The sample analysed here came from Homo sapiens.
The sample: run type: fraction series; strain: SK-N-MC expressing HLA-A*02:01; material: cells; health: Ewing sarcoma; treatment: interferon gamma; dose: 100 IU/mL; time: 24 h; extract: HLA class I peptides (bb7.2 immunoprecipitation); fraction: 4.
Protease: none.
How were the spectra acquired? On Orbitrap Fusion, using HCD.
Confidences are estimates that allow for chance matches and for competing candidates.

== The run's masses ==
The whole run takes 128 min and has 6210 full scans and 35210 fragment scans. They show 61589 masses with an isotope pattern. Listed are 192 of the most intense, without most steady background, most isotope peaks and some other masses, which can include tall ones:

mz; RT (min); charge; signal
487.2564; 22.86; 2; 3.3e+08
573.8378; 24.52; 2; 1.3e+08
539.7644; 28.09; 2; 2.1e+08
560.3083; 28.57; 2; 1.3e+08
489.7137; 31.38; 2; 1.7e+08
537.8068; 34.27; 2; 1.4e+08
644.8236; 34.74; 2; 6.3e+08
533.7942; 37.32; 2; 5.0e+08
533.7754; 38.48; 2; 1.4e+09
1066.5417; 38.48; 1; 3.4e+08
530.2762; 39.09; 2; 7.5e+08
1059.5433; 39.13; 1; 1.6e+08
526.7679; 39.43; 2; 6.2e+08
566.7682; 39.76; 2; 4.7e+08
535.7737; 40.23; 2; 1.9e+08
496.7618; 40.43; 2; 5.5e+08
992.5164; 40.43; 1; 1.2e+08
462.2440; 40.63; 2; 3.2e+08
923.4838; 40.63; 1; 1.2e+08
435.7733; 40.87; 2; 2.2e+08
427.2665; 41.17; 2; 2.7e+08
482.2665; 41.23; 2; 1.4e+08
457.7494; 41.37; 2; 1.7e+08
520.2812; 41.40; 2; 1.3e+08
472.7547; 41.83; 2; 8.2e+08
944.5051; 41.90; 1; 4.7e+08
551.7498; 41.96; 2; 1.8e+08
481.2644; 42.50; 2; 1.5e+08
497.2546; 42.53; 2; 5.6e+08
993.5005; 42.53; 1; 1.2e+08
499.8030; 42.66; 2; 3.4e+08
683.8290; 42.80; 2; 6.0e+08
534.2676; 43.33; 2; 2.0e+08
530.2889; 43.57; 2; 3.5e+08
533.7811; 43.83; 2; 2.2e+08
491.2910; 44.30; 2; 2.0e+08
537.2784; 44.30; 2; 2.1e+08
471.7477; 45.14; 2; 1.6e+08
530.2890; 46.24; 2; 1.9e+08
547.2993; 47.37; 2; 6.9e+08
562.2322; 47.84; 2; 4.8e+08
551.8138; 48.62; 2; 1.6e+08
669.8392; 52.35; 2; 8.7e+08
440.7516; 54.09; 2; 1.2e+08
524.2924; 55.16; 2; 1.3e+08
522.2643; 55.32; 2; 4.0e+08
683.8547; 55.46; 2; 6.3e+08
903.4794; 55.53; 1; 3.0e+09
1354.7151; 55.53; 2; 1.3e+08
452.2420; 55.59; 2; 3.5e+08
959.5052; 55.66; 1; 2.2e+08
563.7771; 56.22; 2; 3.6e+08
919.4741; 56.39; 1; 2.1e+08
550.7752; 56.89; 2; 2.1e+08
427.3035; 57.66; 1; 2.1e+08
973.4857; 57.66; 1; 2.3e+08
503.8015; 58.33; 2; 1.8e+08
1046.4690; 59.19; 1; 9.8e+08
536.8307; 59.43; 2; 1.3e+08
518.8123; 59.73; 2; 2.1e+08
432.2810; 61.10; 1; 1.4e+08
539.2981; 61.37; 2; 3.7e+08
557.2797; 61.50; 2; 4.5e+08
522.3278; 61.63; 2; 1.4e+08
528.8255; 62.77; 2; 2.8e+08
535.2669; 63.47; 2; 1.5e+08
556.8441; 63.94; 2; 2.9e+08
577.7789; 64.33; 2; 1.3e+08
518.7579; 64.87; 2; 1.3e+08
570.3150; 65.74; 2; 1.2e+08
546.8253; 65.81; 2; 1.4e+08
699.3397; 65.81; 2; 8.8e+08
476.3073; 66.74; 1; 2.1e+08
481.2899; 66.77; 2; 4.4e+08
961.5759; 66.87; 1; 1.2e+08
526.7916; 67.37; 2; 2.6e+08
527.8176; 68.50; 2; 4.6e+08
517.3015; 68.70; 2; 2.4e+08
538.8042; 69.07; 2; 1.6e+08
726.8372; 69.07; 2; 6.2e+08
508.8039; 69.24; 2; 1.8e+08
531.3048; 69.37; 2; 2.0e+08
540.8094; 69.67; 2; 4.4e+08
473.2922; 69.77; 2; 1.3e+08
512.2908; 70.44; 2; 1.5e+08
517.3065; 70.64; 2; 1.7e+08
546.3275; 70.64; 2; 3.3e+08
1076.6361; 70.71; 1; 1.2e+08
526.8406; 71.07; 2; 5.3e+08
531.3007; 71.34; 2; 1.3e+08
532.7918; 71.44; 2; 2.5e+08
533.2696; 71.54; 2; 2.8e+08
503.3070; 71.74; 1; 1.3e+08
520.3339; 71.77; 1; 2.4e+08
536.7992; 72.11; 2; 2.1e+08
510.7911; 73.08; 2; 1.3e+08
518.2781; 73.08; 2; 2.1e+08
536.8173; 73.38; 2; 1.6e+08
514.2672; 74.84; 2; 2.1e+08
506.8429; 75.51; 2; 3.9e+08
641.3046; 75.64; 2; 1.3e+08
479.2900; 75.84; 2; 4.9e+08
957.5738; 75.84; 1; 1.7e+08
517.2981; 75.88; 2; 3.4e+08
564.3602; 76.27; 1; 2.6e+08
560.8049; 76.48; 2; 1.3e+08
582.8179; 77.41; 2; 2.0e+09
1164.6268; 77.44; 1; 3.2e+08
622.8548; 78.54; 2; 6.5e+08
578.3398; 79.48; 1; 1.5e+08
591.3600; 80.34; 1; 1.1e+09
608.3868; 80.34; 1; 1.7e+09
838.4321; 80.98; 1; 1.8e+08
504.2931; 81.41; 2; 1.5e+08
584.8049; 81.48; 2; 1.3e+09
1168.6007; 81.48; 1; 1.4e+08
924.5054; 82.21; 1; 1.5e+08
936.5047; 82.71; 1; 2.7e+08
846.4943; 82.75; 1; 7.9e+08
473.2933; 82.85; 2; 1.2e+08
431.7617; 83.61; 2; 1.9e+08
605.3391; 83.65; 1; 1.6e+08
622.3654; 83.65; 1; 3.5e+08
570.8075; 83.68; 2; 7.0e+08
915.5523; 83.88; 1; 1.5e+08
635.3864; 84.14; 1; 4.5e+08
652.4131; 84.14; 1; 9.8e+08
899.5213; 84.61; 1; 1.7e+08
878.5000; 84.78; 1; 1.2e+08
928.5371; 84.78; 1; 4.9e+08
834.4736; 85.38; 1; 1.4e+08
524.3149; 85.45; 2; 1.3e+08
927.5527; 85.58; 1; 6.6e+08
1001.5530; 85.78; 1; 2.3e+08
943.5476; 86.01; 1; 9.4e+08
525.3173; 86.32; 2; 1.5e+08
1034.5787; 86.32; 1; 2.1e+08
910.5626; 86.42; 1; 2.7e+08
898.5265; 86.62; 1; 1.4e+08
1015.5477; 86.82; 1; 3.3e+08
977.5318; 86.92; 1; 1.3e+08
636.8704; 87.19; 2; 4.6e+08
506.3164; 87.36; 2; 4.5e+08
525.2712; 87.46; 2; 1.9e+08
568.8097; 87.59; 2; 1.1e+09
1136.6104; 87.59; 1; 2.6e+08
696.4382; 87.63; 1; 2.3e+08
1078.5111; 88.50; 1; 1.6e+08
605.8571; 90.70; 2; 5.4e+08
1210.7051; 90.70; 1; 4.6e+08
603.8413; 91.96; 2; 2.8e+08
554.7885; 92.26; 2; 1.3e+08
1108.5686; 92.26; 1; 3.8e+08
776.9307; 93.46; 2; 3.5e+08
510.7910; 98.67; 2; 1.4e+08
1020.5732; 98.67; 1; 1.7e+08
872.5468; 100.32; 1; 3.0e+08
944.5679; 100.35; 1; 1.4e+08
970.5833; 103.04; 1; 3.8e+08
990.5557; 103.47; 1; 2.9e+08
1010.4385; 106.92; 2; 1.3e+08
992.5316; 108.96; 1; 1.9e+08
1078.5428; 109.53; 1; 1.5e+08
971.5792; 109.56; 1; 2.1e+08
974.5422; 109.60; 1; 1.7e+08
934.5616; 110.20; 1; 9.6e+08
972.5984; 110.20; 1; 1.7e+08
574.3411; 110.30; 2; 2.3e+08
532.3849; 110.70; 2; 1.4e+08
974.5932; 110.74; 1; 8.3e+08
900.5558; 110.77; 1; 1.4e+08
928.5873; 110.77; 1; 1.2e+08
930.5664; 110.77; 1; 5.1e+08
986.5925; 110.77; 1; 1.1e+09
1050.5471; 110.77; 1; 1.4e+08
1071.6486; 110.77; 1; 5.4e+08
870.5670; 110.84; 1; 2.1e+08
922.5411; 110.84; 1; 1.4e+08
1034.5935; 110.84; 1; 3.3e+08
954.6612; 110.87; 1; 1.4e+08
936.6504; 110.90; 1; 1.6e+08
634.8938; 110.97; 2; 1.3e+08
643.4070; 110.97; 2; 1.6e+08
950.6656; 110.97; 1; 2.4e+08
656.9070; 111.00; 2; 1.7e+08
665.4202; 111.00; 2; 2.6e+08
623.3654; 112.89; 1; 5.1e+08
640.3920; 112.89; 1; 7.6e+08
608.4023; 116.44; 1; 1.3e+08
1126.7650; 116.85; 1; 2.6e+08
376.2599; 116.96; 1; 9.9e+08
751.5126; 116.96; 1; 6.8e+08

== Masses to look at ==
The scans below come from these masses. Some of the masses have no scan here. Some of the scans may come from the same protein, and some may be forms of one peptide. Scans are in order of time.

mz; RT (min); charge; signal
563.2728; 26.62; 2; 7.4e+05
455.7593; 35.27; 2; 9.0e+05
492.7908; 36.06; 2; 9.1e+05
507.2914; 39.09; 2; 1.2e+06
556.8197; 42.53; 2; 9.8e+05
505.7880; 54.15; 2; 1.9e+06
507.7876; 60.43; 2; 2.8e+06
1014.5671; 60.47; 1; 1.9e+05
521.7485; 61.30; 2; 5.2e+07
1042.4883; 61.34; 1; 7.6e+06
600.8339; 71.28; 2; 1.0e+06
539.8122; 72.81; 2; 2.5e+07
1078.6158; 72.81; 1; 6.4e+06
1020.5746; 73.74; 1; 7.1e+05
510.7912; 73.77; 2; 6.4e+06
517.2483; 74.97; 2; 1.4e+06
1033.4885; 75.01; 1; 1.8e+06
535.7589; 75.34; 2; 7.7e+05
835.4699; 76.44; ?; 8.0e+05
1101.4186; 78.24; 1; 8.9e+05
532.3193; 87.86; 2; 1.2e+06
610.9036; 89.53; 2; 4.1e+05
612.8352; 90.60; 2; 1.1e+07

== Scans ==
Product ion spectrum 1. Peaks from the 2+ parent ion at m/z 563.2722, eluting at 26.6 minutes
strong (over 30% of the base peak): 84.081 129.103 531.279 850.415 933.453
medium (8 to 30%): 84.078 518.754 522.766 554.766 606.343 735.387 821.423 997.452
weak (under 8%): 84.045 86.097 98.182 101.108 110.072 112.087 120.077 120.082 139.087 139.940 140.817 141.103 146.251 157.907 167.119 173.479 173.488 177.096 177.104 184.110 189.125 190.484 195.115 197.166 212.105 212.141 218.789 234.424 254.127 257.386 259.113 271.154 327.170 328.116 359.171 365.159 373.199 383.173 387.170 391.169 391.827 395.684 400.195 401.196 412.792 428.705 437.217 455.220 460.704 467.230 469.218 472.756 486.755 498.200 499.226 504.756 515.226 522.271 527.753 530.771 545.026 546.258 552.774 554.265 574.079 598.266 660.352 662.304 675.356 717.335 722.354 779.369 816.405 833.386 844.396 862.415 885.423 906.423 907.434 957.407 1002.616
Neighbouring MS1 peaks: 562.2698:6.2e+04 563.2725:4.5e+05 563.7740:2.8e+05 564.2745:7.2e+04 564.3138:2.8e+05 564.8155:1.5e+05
Candidates:
#1 KM[Oxidation]DENRFVA: firm, 99%
Protein: Dihydropyrimidinase-related protein 5 (DPYSL5, Q9BPU6) (or a close relative)
Labelled peaks: imm(E-18) (84.045), imm(K-17) (84.081), a1 (101.108), imm(R-17) (112.087), imm(F) (120.082), y2 (189.125), b2-64 (212.141), b2-17 (259.113), b3-64 (327.170), b6-17^2 (387.170), b3 (391.169), b6^2 (395.684), internal ENR (400.195), b7-17^2 (460.704), y8-64^2 (467.230), b7^2 (469.218), y8^2 (499.226), internal DENR (515.226), b8^2 (518.754), parent-64^2 (531.279), parent-17^2 (554.766), y5 (606.343), y6 (735.387), y7-17 (833.386), y7 (850.415), y8-64 (933.453), y8 (997.452)

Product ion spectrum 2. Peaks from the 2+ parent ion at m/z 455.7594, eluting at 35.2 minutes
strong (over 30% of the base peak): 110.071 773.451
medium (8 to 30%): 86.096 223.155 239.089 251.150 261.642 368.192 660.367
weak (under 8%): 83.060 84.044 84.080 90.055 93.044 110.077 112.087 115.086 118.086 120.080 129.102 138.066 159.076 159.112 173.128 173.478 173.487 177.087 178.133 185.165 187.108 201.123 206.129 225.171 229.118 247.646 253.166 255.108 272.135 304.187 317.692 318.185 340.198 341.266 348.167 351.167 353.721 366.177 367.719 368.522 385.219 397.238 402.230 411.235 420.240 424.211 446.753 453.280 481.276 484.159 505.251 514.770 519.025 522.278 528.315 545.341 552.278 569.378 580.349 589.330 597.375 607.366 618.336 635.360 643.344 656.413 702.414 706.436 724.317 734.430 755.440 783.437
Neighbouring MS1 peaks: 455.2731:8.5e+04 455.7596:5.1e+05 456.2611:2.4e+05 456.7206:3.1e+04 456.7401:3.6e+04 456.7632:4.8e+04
Candidates:
#1 HLDRLVSA: firm, 99%
Protein: Hepatocyte growth factor receptor (MET, P08581)
Labelled peaks: imm(L/I) (86.096), y1 (90.055), imm(H) (110.071), imm(R-17) (112.087), y2-18 (159.076), internal VS-28 (159.112), y2 (177.087), internal VS (187.108), internal LD-28 (201.123), a2 (223.155), internal LD (229.118), b2 (251.150), b4^2 (261.642), internal DR (272.135), b5^2 (318.185), b3-18 (348.167), b3 (366.177), b6^2 (367.719), internal LDR (385.219), b7-18^2 (402.230), b7^2 (411.235), parent-18^2 (446.753), b4-17 (505.251), b4 (522.278), y5-17 (528.315), y5 (545.341), a5 (607.366), b5-17 (618.336), b5 (635.360), y6-17 (643.344), y6 (660.367), a6 (706.436), b6 (734.430), y7-18 (755.440), y7 (773.451)

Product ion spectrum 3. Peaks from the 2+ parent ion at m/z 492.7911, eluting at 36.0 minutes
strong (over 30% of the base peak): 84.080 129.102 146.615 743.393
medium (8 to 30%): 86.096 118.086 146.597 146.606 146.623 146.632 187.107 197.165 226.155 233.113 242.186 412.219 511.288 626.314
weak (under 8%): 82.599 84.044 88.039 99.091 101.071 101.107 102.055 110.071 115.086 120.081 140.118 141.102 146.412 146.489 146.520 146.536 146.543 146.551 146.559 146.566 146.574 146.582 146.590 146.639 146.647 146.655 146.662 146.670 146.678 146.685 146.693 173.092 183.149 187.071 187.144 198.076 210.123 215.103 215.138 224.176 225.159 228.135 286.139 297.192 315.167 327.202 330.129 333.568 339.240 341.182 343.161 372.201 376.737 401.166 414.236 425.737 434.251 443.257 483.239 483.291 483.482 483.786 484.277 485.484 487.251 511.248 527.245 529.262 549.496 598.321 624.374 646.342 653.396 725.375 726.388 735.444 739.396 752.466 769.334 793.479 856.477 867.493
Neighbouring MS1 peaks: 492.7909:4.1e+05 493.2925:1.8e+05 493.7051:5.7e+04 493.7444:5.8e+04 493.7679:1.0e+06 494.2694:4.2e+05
Candidates:
#1 KLPKADVDV: firm, 99%
Protein: Neuroblast differentiation-associated protein AHNAK (AHNAK, Q09666)
Labelled peaks: imm(K-17) (84.080), imm(L/I) (86.096), imm(D) (88.039), a1 (101.107), y1 (118.086), y2-18 (215.103), b2-18 (224.176), b2-17 (225.159), y2 (233.113), b2 (242.186), internal ADV (286.139), internal PKA (297.192), internal KAD (315.167), b6^2 (327.202), internal DVD (330.129), b3 (339.240), y7^2 (372.201), b7^2 (376.737), internal ADVD (401.166), internal PKAD (412.219), internal KADV (414.236), b8-17^2 (425.737), b8^2 (434.251), parent-18^2 (483.786), parent-17^2 (484.277), internal PKADV (511.288), internal PKADVD (626.314), y6 (646.342), b6 (653.396), y7-18 (725.375), b7-17 (735.444), y7 (743.393), b7 (752.466), y8 (856.477), b8 (867.493)

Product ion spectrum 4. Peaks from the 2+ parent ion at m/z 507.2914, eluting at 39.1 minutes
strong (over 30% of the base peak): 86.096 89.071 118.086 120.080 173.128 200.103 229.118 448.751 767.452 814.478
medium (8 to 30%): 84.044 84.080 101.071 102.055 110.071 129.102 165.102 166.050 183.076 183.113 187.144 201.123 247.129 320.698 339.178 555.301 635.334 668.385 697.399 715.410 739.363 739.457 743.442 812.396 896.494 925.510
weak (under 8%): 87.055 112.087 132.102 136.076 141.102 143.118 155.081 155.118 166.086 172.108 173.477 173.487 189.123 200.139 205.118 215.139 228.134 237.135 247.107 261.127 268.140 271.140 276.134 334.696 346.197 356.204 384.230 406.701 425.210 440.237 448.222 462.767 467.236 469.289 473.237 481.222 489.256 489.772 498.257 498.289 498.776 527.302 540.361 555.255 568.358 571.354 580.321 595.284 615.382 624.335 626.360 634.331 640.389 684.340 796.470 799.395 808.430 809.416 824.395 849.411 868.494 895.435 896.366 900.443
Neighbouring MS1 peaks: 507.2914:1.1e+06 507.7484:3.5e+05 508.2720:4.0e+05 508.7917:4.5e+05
Candidates:
#1 AQAQRIVEV: firm, 99%
Protein: Bromodomain and PHD finger-containing protein 3 (BRPF3, Q9ULD4)
Labelled peaks: imm(E-18) (84.044), imm(L/I) (86.096), imm(Q) (101.071), imm(E) (102.055), imm(R-17) (112.087), y1 (118.086), a2 (172.108), b2-17 (183.076), b2 (200.103), y2-18 (229.118), y2 (247.129), b3 (271.140), b6^2 (334.696), y3 (346.197), internal AQR (356.204), b7^2 (384.230), b8-17^2 (440.237), b8^2 (448.751), y8-18^2 (462.767), internal AQRI (469.289), parent-18^2 (498.289), parent-17^2 (498.776), a5 (527.302), b5 (555.301), y5 (615.382), a6 (640.389), b6 (668.385), a7 (739.457), y6 (743.442), b7 (767.452), y7-18 (796.470), y7 (814.478), a8 (868.494), b8 (896.494), y8-17 (925.510)

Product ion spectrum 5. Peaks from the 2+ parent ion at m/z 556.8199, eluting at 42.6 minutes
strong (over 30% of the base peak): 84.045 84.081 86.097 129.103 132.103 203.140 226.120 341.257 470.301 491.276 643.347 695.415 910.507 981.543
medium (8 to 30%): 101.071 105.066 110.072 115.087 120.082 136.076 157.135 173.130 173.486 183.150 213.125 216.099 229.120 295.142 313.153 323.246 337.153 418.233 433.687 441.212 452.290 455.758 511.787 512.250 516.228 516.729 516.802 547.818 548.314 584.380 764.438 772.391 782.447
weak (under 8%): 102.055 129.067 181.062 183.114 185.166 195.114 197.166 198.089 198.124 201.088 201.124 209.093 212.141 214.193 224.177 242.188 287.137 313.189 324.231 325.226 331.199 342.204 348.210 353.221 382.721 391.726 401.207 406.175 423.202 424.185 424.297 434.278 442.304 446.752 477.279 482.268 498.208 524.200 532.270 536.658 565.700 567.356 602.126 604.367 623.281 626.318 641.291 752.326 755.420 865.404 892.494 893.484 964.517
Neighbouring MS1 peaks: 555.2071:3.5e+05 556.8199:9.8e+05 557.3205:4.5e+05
Candidates:
#1 KLVEPQSQAL: firm, 99%
Protein: Amyloid beta precursor protein binding family B member 1 (APBB1, O00213)
Labelled peaks: imm(E-18) (84.045), imm(K-17) (84.081), imm(L/I) (86.097), imm(Q) (101.071), imm(E) (102.055), y1 (132.103), internal QS-18 (198.089), internal PQ-28 (198.124), internal VE-28 (201.124), y2 (203.140), a2 (214.193), internal QS (216.099), b2-18 (224.177), internal PQ (226.120), internal VE (229.120), b2 (242.188), internal SQA (287.137), internal PQS-18 (295.142), internal PQS (313.153), y3-18 (313.189), b3-18 (323.246), b3-17 (324.231), y3 (331.199), b3 (341.257), internal LVE (342.204), b6^2 (348.210), b7-18^2 (382.721), b7^2 (391.726), y4-17 (401.207), y4 (418.233), internal PQSQ (441.212), a4 (442.304), b8-18^2 (446.752), b4-18 (452.290), b8^2 (455.758), b4 (470.301), b9-18^2 (482.268), b9^2 (491.276), internal PQSQA (512.250), parent-18^2 (547.818), parent-17^2 (548.314), b5 (567.356), y6-17 (626.318), y6 (643.347), b6 (695.415), b7-18 (764.438), y7 (772.391), b7 (782.447), b8-18 (892.494), b8-17 (893.484), b8 (910.507), b9-17 (964.517), b9 (981.543)

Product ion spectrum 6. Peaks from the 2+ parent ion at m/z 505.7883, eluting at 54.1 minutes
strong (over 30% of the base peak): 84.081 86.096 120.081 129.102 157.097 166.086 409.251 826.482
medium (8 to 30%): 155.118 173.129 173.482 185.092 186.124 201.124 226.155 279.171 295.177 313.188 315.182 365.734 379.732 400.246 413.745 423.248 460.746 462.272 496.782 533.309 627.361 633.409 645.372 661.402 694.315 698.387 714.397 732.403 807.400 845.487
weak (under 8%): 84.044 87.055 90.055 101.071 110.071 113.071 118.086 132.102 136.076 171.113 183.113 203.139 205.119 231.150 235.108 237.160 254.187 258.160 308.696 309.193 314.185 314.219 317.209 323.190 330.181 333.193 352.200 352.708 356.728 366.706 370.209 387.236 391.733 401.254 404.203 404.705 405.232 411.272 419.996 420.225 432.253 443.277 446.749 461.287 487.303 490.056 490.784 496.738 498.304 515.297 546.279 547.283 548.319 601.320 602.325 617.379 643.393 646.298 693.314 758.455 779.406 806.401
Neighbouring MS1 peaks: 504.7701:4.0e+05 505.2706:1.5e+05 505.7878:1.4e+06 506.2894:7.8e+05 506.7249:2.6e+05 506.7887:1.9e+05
Candidates:
#1 SPKGKFSLF: firm, 99%
Protein: Neuroblast differentiation-associated protein AHNAK (AHNAK, Q09666)
Labelled peaks: imm(K-17) (84.081), imm(L/I) (86.096), imm(F) (120.081), a2 (157.097), y1 (166.086), internal SL-28 (173.129), internal SL-18 (183.113), b2 (185.092), internal KG (186.124), internal SL (201.124), internal PK (226.155), internal FS (235.108), y2 (279.171), b3-18 (295.177), b3 (313.188), b6-18^2 (314.185), internal KGK (314.219), b6^2 (323.190), internal GKF (333.193), b4-18 (352.200), b7^2 (366.706), b4 (370.209), y7-17^2 (405.232), internal PKGK (411.272), y7^2 (413.745), internal GKFS (420.225), b8^2 (423.248), internal KGKF (461.287), y8^2 (462.272), parent-18^2 (496.782), b5 (498.304), a6 (617.379), b6-18 (627.361), b6 (645.372), y6 (698.387), b7-18 (714.397), b7 (732.403), y7 (826.482), b8 (845.487)

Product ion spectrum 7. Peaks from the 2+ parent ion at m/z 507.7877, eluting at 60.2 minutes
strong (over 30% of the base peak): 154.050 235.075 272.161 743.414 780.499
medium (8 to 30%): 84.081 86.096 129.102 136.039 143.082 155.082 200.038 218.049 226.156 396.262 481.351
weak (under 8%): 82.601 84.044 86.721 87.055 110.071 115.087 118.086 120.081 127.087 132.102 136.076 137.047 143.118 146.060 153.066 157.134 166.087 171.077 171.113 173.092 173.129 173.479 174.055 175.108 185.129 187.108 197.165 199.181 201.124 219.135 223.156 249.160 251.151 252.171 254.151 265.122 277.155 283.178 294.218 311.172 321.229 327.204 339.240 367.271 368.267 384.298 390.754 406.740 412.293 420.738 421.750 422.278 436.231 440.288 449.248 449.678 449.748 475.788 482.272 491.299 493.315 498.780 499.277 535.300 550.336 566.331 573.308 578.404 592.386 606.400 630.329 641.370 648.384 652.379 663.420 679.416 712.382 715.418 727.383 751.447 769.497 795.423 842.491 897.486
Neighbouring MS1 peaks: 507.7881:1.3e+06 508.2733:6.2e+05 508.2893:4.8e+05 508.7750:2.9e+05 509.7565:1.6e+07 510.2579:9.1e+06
Candidates:
#1 SM[Oxidation]PKIGIPGV: firm, 99%
Protein: Neuroblast differentiation-associated protein AHNAK (AHNAK, Q09666)
Labelled peaks: imm(K-17) (84.081), imm(L/I) (86.096), y1 (118.086), internal PG-28 (127.087), internal IG-28 (143.118), internal PG (155.082), b2-64 (171.077), internal IG (171.113), y2 (175.108), internal PK (226.156), b2 (235.075), y3-18 (254.151), y3 (272.161), internal PKI (339.240), y8^2 (390.754), internal PKIG (396.262), internal KIGI (412.293), b8^2 (420.738), b9^2 (449.248), parent-64^2 (475.788), parent-18^2 (498.780), parent-17^2 (499.277), b6-64 (566.331), b5 (573.308), internal PKIGIP (606.400), b6 (630.329), b7-64 (679.416), a7 (715.418), b7 (743.414), y8 (780.499), b9 (897.486)
Likely interfering peptide: HIGQVIM[Oxidation]SI (2+), giving y1 (132.102), y2 (219.135), b2 (251.151), b4 (436.231), b5 (535.300), b6 (648.384), b7 (795.423)

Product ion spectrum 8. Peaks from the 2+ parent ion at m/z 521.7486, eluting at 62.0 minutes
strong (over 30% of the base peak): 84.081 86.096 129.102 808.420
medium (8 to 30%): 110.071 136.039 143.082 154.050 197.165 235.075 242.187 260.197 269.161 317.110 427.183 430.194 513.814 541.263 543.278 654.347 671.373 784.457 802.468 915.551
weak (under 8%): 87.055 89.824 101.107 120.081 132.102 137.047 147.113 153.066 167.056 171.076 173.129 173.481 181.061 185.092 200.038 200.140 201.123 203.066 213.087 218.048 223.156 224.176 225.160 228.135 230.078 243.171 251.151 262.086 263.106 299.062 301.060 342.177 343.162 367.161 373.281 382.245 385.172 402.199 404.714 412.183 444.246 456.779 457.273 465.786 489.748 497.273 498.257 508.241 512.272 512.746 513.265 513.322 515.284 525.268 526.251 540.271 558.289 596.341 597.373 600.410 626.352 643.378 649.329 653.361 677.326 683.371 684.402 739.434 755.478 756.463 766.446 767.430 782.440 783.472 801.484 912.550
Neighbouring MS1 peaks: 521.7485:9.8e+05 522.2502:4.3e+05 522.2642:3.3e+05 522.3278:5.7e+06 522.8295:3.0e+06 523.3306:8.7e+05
Candidates:
#1 SM[Oxidation]PDVDLHL: firm, 99%
Protein: Neuroblast differentiation-associated protein AHNAK (AHNAK, Q09666)
Labelled peaks: imm(L/I) (86.096), imm(H) (110.071), y1 (132.102), b2-64 (171.076), b2 (235.075), y2-18 (251.151), y2 (269.161), y3 (382.245), y7^2 (404.714), internal PDVD (427.183), parent-64^2 (489.748), y4 (497.273), parent-18^2 (512.746), internal PDVDL (540.271), y5 (596.341), internal PDVDLH (677.326), y7 (808.420)
Likely interfering peptide: KLSDNILKL (2+), giving b2 (242.187), y2 (260.197), y3 (373.281), b4 (444.246), b5 (558.289), y5 (600.410), b6 (671.373), b7 (784.457), y7 (802.468), b8 (912.550), y8 (915.551)

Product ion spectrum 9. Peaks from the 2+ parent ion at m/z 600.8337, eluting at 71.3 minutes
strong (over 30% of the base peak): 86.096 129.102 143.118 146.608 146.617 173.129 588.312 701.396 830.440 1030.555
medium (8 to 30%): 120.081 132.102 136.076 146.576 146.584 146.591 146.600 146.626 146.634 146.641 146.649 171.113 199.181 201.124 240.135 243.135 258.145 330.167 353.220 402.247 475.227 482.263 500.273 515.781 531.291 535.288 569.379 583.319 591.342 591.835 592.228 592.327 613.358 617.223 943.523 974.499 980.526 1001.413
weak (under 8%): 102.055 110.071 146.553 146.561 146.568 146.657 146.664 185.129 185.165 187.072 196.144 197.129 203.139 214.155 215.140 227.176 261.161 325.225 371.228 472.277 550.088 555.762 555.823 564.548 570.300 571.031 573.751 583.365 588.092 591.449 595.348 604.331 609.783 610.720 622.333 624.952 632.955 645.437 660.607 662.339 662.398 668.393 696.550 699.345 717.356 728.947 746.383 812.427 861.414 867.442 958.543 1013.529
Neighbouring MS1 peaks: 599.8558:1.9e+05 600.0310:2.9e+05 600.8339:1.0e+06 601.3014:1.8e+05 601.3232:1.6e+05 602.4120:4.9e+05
Candidates:
#1 GLSLEIGENRL: firm, 99%
Protein: PIH1 domain-containing protein 1 (PIH1D1, Q9NWS0)
Labelled peaks: imm(L/I) (86.096), imm(E) (102.055), y1 (132.102), a2 (143.118), b2 (171.113), internal LS-28 (173.129), internal GE (187.072), internal LS (201.124), internal LE-28 (215.140), b3-18 (240.135), internal LE (243.135), b3 (258.145), internal SLE (330.167), b4-18 (353.220), b4 (371.228), y3 (402.247), a5 (472.277), b5-18 (482.263), b5 (500.273), y9^2 (515.781), y4 (531.291), b10^2 (535.288), y5-18 (570.300), y5 (588.312), parent-18^2 (591.835), parent-17^2 (592.327), b6-18 (595.348), b6 (613.358), y6 (701.396), y7-18 (812.427), y7 (830.440), y8 (943.523), y9-17 (1013.529), y9 (1030.555)

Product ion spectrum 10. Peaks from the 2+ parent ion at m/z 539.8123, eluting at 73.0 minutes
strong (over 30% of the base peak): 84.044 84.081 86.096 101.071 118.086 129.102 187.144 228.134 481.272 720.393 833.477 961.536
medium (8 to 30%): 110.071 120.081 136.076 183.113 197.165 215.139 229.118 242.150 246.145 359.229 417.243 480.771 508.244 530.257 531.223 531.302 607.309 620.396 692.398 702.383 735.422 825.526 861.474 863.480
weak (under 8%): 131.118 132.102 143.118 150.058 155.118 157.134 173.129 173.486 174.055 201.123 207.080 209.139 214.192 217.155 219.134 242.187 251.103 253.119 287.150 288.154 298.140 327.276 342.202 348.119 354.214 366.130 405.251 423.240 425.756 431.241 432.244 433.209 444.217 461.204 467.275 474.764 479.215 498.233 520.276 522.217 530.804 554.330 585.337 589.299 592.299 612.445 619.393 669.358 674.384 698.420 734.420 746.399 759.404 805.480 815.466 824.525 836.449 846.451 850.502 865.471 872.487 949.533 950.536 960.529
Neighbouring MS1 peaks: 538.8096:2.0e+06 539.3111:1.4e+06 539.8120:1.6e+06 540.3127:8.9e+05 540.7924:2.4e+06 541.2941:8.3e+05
Candidates:
#1 KIYDSILQV: firm, 99%
Protein: Calsyntenin-2 (CLSTN2, Q9H4D0)
Labelled peaks: imm(Q-17) (84.044), imm(K-17) (84.081), imm(L/I) (86.096), imm(Q) (101.071), y1 (118.086), imm(Y) (136.076), internal SI-28 (173.129), internal SI-18 (183.113), internal SI (201.123), a2 (214.192), y2-18 (228.134), y2-17 (229.118), internal LQ (242.150), b2 (242.187), y2 (246.145), y3-17 (342.202), internal YDS-18 (348.119), y3 (359.229), internal YDS (366.130), b3 (405.251), b7^2 (417.243), internal IYDS (479.215), b8^2 (481.272), b4 (520.276), parent-18^2 (530.804), parent-17^2 (531.302), b5-18 (589.299), b5 (607.309), a6 (692.398), b6-18 (702.383), b6 (720.393), a7 (805.480), b7-18 (815.466), b7 (833.477), b8 (961.536)

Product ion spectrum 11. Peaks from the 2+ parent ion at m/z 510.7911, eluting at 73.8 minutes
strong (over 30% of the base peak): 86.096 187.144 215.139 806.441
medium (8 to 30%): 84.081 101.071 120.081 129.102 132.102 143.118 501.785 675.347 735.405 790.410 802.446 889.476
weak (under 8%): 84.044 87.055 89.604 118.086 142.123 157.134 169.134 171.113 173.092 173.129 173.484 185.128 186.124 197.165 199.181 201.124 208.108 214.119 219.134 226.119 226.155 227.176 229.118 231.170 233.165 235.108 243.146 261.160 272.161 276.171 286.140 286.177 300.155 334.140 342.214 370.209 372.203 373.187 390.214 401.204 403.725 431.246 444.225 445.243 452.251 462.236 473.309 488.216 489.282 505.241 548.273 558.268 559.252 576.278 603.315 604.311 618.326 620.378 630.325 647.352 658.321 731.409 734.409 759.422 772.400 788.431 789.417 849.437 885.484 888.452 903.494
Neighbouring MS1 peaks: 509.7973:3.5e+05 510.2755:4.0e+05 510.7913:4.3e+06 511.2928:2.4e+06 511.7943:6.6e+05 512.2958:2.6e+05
Candidates:
#1 TLADFKNVL: firm, 99%
Protein: Putative segment polarity protein dishevelled homolog DVL1P1 (DVL1P1, P54792) (or a close relative)
Labelled peaks: imm(K-17) (84.081), imm(L/I) (86.096), imm(N) (87.055), imm(F) (120.081), y1 (132.102), internal LA-28 (157.134), internal LA (185.128), internal NV-28 (186.124), a2 (187.144), internal NV (214.119), b2 (215.139), y2 (231.170), internal KN (243.146), internal FK (276.171), b3 (286.177), internal LAD (300.155), internal ADF (334.140), internal KNV (342.214), internal FKN (390.214), b4 (401.204), y7^2 (403.725), b8^2 (445.243), internal ADFK (462.236), y4 (473.309), internal FKNV (489.282), parent-18^2 (501.785), internal DFKN (505.241), b5 (548.273), y5 (620.378), y6 (735.405), b7-18 (772.400), y7-18 (788.431), y7-17 (789.417), b7 (790.410), y7 (806.441), b8 (889.476)
Likely interfering peptide: KIGDFGLATV (2+), giving y1 (118.086), y2 (219.134), b6 (618.326), b7 (731.409), b8 (802.446), b9 (903.494)

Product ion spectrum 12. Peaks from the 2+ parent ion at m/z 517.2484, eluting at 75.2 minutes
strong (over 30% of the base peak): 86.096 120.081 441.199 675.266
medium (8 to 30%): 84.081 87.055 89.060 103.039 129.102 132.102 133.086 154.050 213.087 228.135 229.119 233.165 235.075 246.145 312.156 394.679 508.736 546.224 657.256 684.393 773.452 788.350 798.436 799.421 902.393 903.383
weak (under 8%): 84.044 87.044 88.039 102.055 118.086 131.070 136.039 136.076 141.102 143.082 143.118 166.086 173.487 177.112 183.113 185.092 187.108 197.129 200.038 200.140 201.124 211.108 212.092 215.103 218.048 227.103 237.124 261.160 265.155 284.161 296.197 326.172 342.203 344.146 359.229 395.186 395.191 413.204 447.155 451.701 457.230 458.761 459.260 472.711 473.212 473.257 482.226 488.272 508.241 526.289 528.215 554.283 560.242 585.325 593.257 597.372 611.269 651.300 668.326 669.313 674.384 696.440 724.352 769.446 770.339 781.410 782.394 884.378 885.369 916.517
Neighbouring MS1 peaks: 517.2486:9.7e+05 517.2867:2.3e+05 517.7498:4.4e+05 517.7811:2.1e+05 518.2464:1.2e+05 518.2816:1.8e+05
Candidates:
#1 SM[Oxidation]PDVELNL: good, 95%
Protein: Neuroblast differentiation-associated protein AHNAK (AHNAK, Q09666)
Labelled peaks: imm(E-18) (84.044), imm(L/I) (86.096), imm(N) (87.055), imm(D) (88.039), imm(E) (102.055), y1 (132.102), y2-18 (228.135), y2-17 (229.119), b2 (235.075), y2 (246.145), internal PDV (312.156), y3-17 (342.203), internal DVE (344.146), y3 (359.229), internal PDVE (441.199), b4 (447.155), internal DVEL (457.230), b5-64 (482.226), y4 (488.272), parent-18^2 (508.241), parent-17^2 (508.736), b5-18 (528.215), b5 (546.224), internal PDVEL (554.283), b6-64 (611.269), b6-18 (657.256), internal PDVELN (668.326), b6 (675.266), b7-64 (724.352), b7-18 (770.339), y7-18 (781.410), y7-17 (782.394), b7 (788.350), y7 (799.421), b8-18 (884.378), b8-17 (885.369), b8 (902.393)

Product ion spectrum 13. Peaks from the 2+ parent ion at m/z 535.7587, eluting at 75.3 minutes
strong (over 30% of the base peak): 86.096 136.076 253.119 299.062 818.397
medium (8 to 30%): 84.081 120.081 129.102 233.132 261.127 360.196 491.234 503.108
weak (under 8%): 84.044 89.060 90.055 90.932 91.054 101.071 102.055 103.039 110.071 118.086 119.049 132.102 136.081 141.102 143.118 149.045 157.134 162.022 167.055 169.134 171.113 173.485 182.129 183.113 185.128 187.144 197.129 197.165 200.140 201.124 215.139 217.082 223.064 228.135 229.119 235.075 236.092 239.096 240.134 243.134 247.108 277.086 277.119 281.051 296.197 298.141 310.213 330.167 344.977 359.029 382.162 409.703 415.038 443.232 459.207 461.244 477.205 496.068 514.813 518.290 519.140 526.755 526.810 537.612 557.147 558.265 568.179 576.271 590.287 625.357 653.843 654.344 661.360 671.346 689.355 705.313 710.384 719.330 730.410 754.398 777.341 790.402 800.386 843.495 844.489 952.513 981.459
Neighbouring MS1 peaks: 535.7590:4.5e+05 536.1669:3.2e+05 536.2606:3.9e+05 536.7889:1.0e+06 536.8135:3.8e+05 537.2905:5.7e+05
Candidates:
#1 M[Oxidation]LVTDLEYA: firm, 99%
Protein: Nonsense-mediated mRNA decay factor SMG7 (SMG7, Q92540)
Labelled peaks: imm(E-18) (84.044), imm(L/I) (86.096), y1 (90.055), imm(E) (102.055), imm(Y) (136.076), internal VT-18 (183.113), b2-64 (197.129), internal VT (201.124), internal LE-28 (215.139), internal TD (217.082), internal DL (229.119), a2 (233.132), internal LE (243.134), y2 (253.119), b2 (261.127), b3-64 (296.197), internal TDL (330.167), b3 (360.196), y3 (382.162), b4-18 (443.232), internal TDLE (459.207), b4 (461.244), parent-18^2 (526.755), b5-18 (558.265), b5 (576.271), b6-64 (625.357), a6 (661.360), b6-18 (671.346), b6 (689.355), b7-64 (754.398), a7 (790.402), b7-18 (800.386), b7 (818.397), b8 (981.459)

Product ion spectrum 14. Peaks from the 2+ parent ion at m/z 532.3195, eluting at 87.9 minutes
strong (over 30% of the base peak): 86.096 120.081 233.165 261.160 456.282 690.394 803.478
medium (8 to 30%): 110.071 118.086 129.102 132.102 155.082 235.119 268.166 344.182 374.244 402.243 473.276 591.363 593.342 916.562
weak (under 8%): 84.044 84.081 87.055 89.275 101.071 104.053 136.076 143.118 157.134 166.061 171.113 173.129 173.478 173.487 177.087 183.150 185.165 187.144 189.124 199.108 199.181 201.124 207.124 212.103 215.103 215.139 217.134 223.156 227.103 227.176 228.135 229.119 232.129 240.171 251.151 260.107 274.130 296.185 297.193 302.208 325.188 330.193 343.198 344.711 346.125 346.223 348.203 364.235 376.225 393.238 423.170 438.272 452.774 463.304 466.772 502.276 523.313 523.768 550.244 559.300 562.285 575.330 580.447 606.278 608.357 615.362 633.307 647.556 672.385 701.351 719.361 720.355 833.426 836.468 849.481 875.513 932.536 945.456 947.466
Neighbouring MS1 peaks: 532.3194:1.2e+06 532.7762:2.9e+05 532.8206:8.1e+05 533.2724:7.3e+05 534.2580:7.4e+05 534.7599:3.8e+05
Candidates:
#1 HLIVQPPFL: good, 90%
Protein: Calsyntenin-2 (CLSTN2, Q9H4D0)
Labelled peaks: imm(Q-17) (84.044), imm(L/I) (86.096), imm(Q) (101.071), imm(H) (110.071), imm(F) (120.081), y1 (132.102), a2 (223.156), b2 (251.151), y2-18 (261.160), b5^2 (296.185), internal VQP (325.188), b6^2 (344.711), b3-18 (346.223), b3 (364.235), y3 (376.225), b7^2 (393.238), internal IVQP (438.272), b4 (463.304), b8^2 (466.772), y4 (473.276), parent-18^2 (523.313), b5 (591.363), b8 (932.536)
Likely interfering peptide: MQYPISINV (2+), giving y1 (118.086), y2 (232.129), b2 (260.107), b3 (423.170), b5 (633.307), b7 (833.426), b8 (947.466)

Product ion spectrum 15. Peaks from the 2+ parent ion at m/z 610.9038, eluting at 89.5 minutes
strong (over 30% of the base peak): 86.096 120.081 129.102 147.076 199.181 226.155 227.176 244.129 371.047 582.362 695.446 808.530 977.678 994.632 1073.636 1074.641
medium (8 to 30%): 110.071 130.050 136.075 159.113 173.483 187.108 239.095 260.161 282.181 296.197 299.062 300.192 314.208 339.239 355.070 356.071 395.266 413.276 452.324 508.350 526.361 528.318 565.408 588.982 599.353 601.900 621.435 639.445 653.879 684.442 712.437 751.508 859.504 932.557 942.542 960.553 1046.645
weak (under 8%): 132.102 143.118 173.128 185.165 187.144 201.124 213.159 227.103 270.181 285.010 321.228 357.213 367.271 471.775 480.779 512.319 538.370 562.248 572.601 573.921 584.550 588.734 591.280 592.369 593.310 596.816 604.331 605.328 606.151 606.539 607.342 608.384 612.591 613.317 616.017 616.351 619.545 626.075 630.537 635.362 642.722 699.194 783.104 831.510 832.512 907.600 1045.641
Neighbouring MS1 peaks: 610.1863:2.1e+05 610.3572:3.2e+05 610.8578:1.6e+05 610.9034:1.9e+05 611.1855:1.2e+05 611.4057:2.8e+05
Candidates:
#1 LLSVLLPKLPQ: firm, 99%
Protein: ORM1-like protein 2 (ORMDL2, Q53FV1)
Labelled peaks: imm(L/I) (86.096), y1-17 (130.050), y1 (147.076), internal SV-28 (159.113), internal LS-28 (173.128), internal VL-28 (185.165), internal SV (187.108), a2 (199.181), internal LS (201.124), internal VL (213.159), internal PK (226.155), y2-17 (227.103), b2 (227.176), y2 (244.129), internal LSV-18 (282.181), b3-18 (296.197), internal LSV (300.192), b3 (314.208), internal LPK (339.239), y3 (357.213), b4-18 (395.266), b4 (413.276), internal LLPK (452.324), b5-18 (508.350), b5 (526.361), y5 (582.362), parent-18^2 (601.900), b6-18 (621.435), b6 (639.445), y6 (695.446), y7 (808.530), y8 (907.600), b9 (977.678), y9 (994.632)
Likely interfering peptide: RLIESLFTIQ (2+), giving y2 (260.161), b4 (512.319), b5 (599.353), b6 (712.437), b7 (859.504), b8 (960.553), b9 (1073.636)

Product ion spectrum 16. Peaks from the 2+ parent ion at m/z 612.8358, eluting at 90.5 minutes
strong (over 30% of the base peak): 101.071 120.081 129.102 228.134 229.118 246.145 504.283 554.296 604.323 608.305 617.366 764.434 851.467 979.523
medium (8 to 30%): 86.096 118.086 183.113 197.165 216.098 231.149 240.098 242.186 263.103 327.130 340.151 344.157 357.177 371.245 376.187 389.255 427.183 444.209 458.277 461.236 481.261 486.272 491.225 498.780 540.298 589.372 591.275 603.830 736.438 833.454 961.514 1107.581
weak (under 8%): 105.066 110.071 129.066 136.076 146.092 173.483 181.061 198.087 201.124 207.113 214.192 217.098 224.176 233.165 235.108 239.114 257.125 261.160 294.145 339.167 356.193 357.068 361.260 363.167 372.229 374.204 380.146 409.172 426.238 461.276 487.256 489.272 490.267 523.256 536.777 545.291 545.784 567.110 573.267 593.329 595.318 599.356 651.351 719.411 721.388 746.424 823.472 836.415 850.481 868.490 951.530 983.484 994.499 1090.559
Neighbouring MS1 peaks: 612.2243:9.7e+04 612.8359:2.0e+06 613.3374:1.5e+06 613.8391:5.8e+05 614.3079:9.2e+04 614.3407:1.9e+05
Candidates:
#1 KLFDIFSQQV: firm, 99%
Protein: Vacuolar protein sorting-associated protein 35 (VPS35, Q96QK1)
Labelled peaks: imm(L/I) (86.096), imm(Q) (101.071), y1 (118.086), imm(F) (120.081), internal SQ-18 (198.087), internal FS-28 (207.113), a2 (214.192), internal SQ (216.098), internal FS-18 (217.098), b2-18 (224.176), y2-18 (228.134), y2-17 (229.118), internal LF-28 (233.165), internal FS (235.108), b2 (242.186), y2 (246.145), internal QQ (257.125), internal LF (261.160), internal FD (263.103), internal SQQ (344.157), y3-18 (356.193), y3-17 (357.177), a3 (361.260), internal FSQ (363.167), b3-18 (371.245), b3-17 (372.229), y3 (374.204), internal LFD (376.187), b3 (389.255), b7^2 (426.238), y4-17 (444.209), y4 (461.236), b8-18^2 (481.261), b4-18 (486.272), b4-17 (487.256), internal LFDI (489.272), b8^2 (490.267), internal FSQQ (491.225), b4 (504.283), internal FDIF (523.256), b9-18^2 (545.291), b9-17^2 (545.784), b9^2 (554.296), a5 (589.372), y5-17 (591.275), b5-18 (599.356), parent-18^2 (603.830), parent-17^2 (604.323), y5 (608.305), b5 (617.366), y6 (721.388), a6 (736.438), b6-18 (746.424), b6 (764.434), a7 (823.472), b7-18 (833.454), y7 (836.415), b7 (851.467), a8 (951.530), b8-18 (961.514), b8 (979.523), y8 (983.484), b9-17 (1090.559), b9 (1107.581)

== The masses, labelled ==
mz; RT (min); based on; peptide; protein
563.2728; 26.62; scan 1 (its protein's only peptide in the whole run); KM[Oxidation]DENRFVA; DPYSL5 (or a close relative) (rests on one peptide)
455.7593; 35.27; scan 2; HLDRLVSA; MET
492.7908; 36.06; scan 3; KLPKADVDV; AHNAK
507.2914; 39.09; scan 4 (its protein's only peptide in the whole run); AQAQRIVEV; BRPF3 (rests on one peptide)
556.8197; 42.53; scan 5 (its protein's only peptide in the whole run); KLVEPQSQAL; APBB1 (rests on one peptide)
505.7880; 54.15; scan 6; SPKGKFSLF; AHNAK
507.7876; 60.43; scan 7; SM[Oxidation]PKIGIPGV; AHNAK
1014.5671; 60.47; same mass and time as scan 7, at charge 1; SM[Oxidation]PKIGIPGV; AHNAK
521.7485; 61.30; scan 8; SM[Oxidation]PDVDLHL; AHNAK
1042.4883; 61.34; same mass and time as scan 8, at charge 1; SM[Oxidation]PDVDLHL; AHNAK
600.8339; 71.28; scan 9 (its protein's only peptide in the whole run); GLSLEIGENRL; PIH1D1 (rests on one peptide)
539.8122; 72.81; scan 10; KIYDSILQV; CLSTN2
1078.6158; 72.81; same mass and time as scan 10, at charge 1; KIYDSILQV; CLSTN2
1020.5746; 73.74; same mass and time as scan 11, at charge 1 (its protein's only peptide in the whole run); TLADFKNVL; DVL1P1 (or a close relative) (rests on one peptide)
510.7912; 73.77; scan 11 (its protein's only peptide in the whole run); TLADFKNVL; DVL1P1 (or a close relative) (rests on one peptide)
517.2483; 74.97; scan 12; SM[Oxidation]PDVELNL; AHNAK
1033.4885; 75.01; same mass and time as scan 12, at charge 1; SM[Oxidation]PDVELNL; AHNAK
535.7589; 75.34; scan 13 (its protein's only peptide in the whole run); M[Oxidation]LVTDLEYA; SMG7 (rests on one peptide)
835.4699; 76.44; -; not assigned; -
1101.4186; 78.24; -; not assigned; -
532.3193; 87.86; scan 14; HLIVQPPFL; CLSTN2
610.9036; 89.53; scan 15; LLSVLLPKLPQ; ORMDL2
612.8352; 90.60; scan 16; KLFDIFSQQV; VPS35

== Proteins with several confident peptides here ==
- Scans 3, 6, 7, 8 and 12: 5 peptides of Neuroblast differentiation-associated protein AHNAK (AHNAK, Q09666). These scans cover residues 819-827, 1405-1413, 3416-3424, 5237-5246 and 5763-5771 of its 5890 residues.
- Scans 10 and 14: 2 peptides of Calsyntenin-2 (CLSTN2, Q9H4D0). These scans cover residues 173-181 and 803-811 of its 955 residues.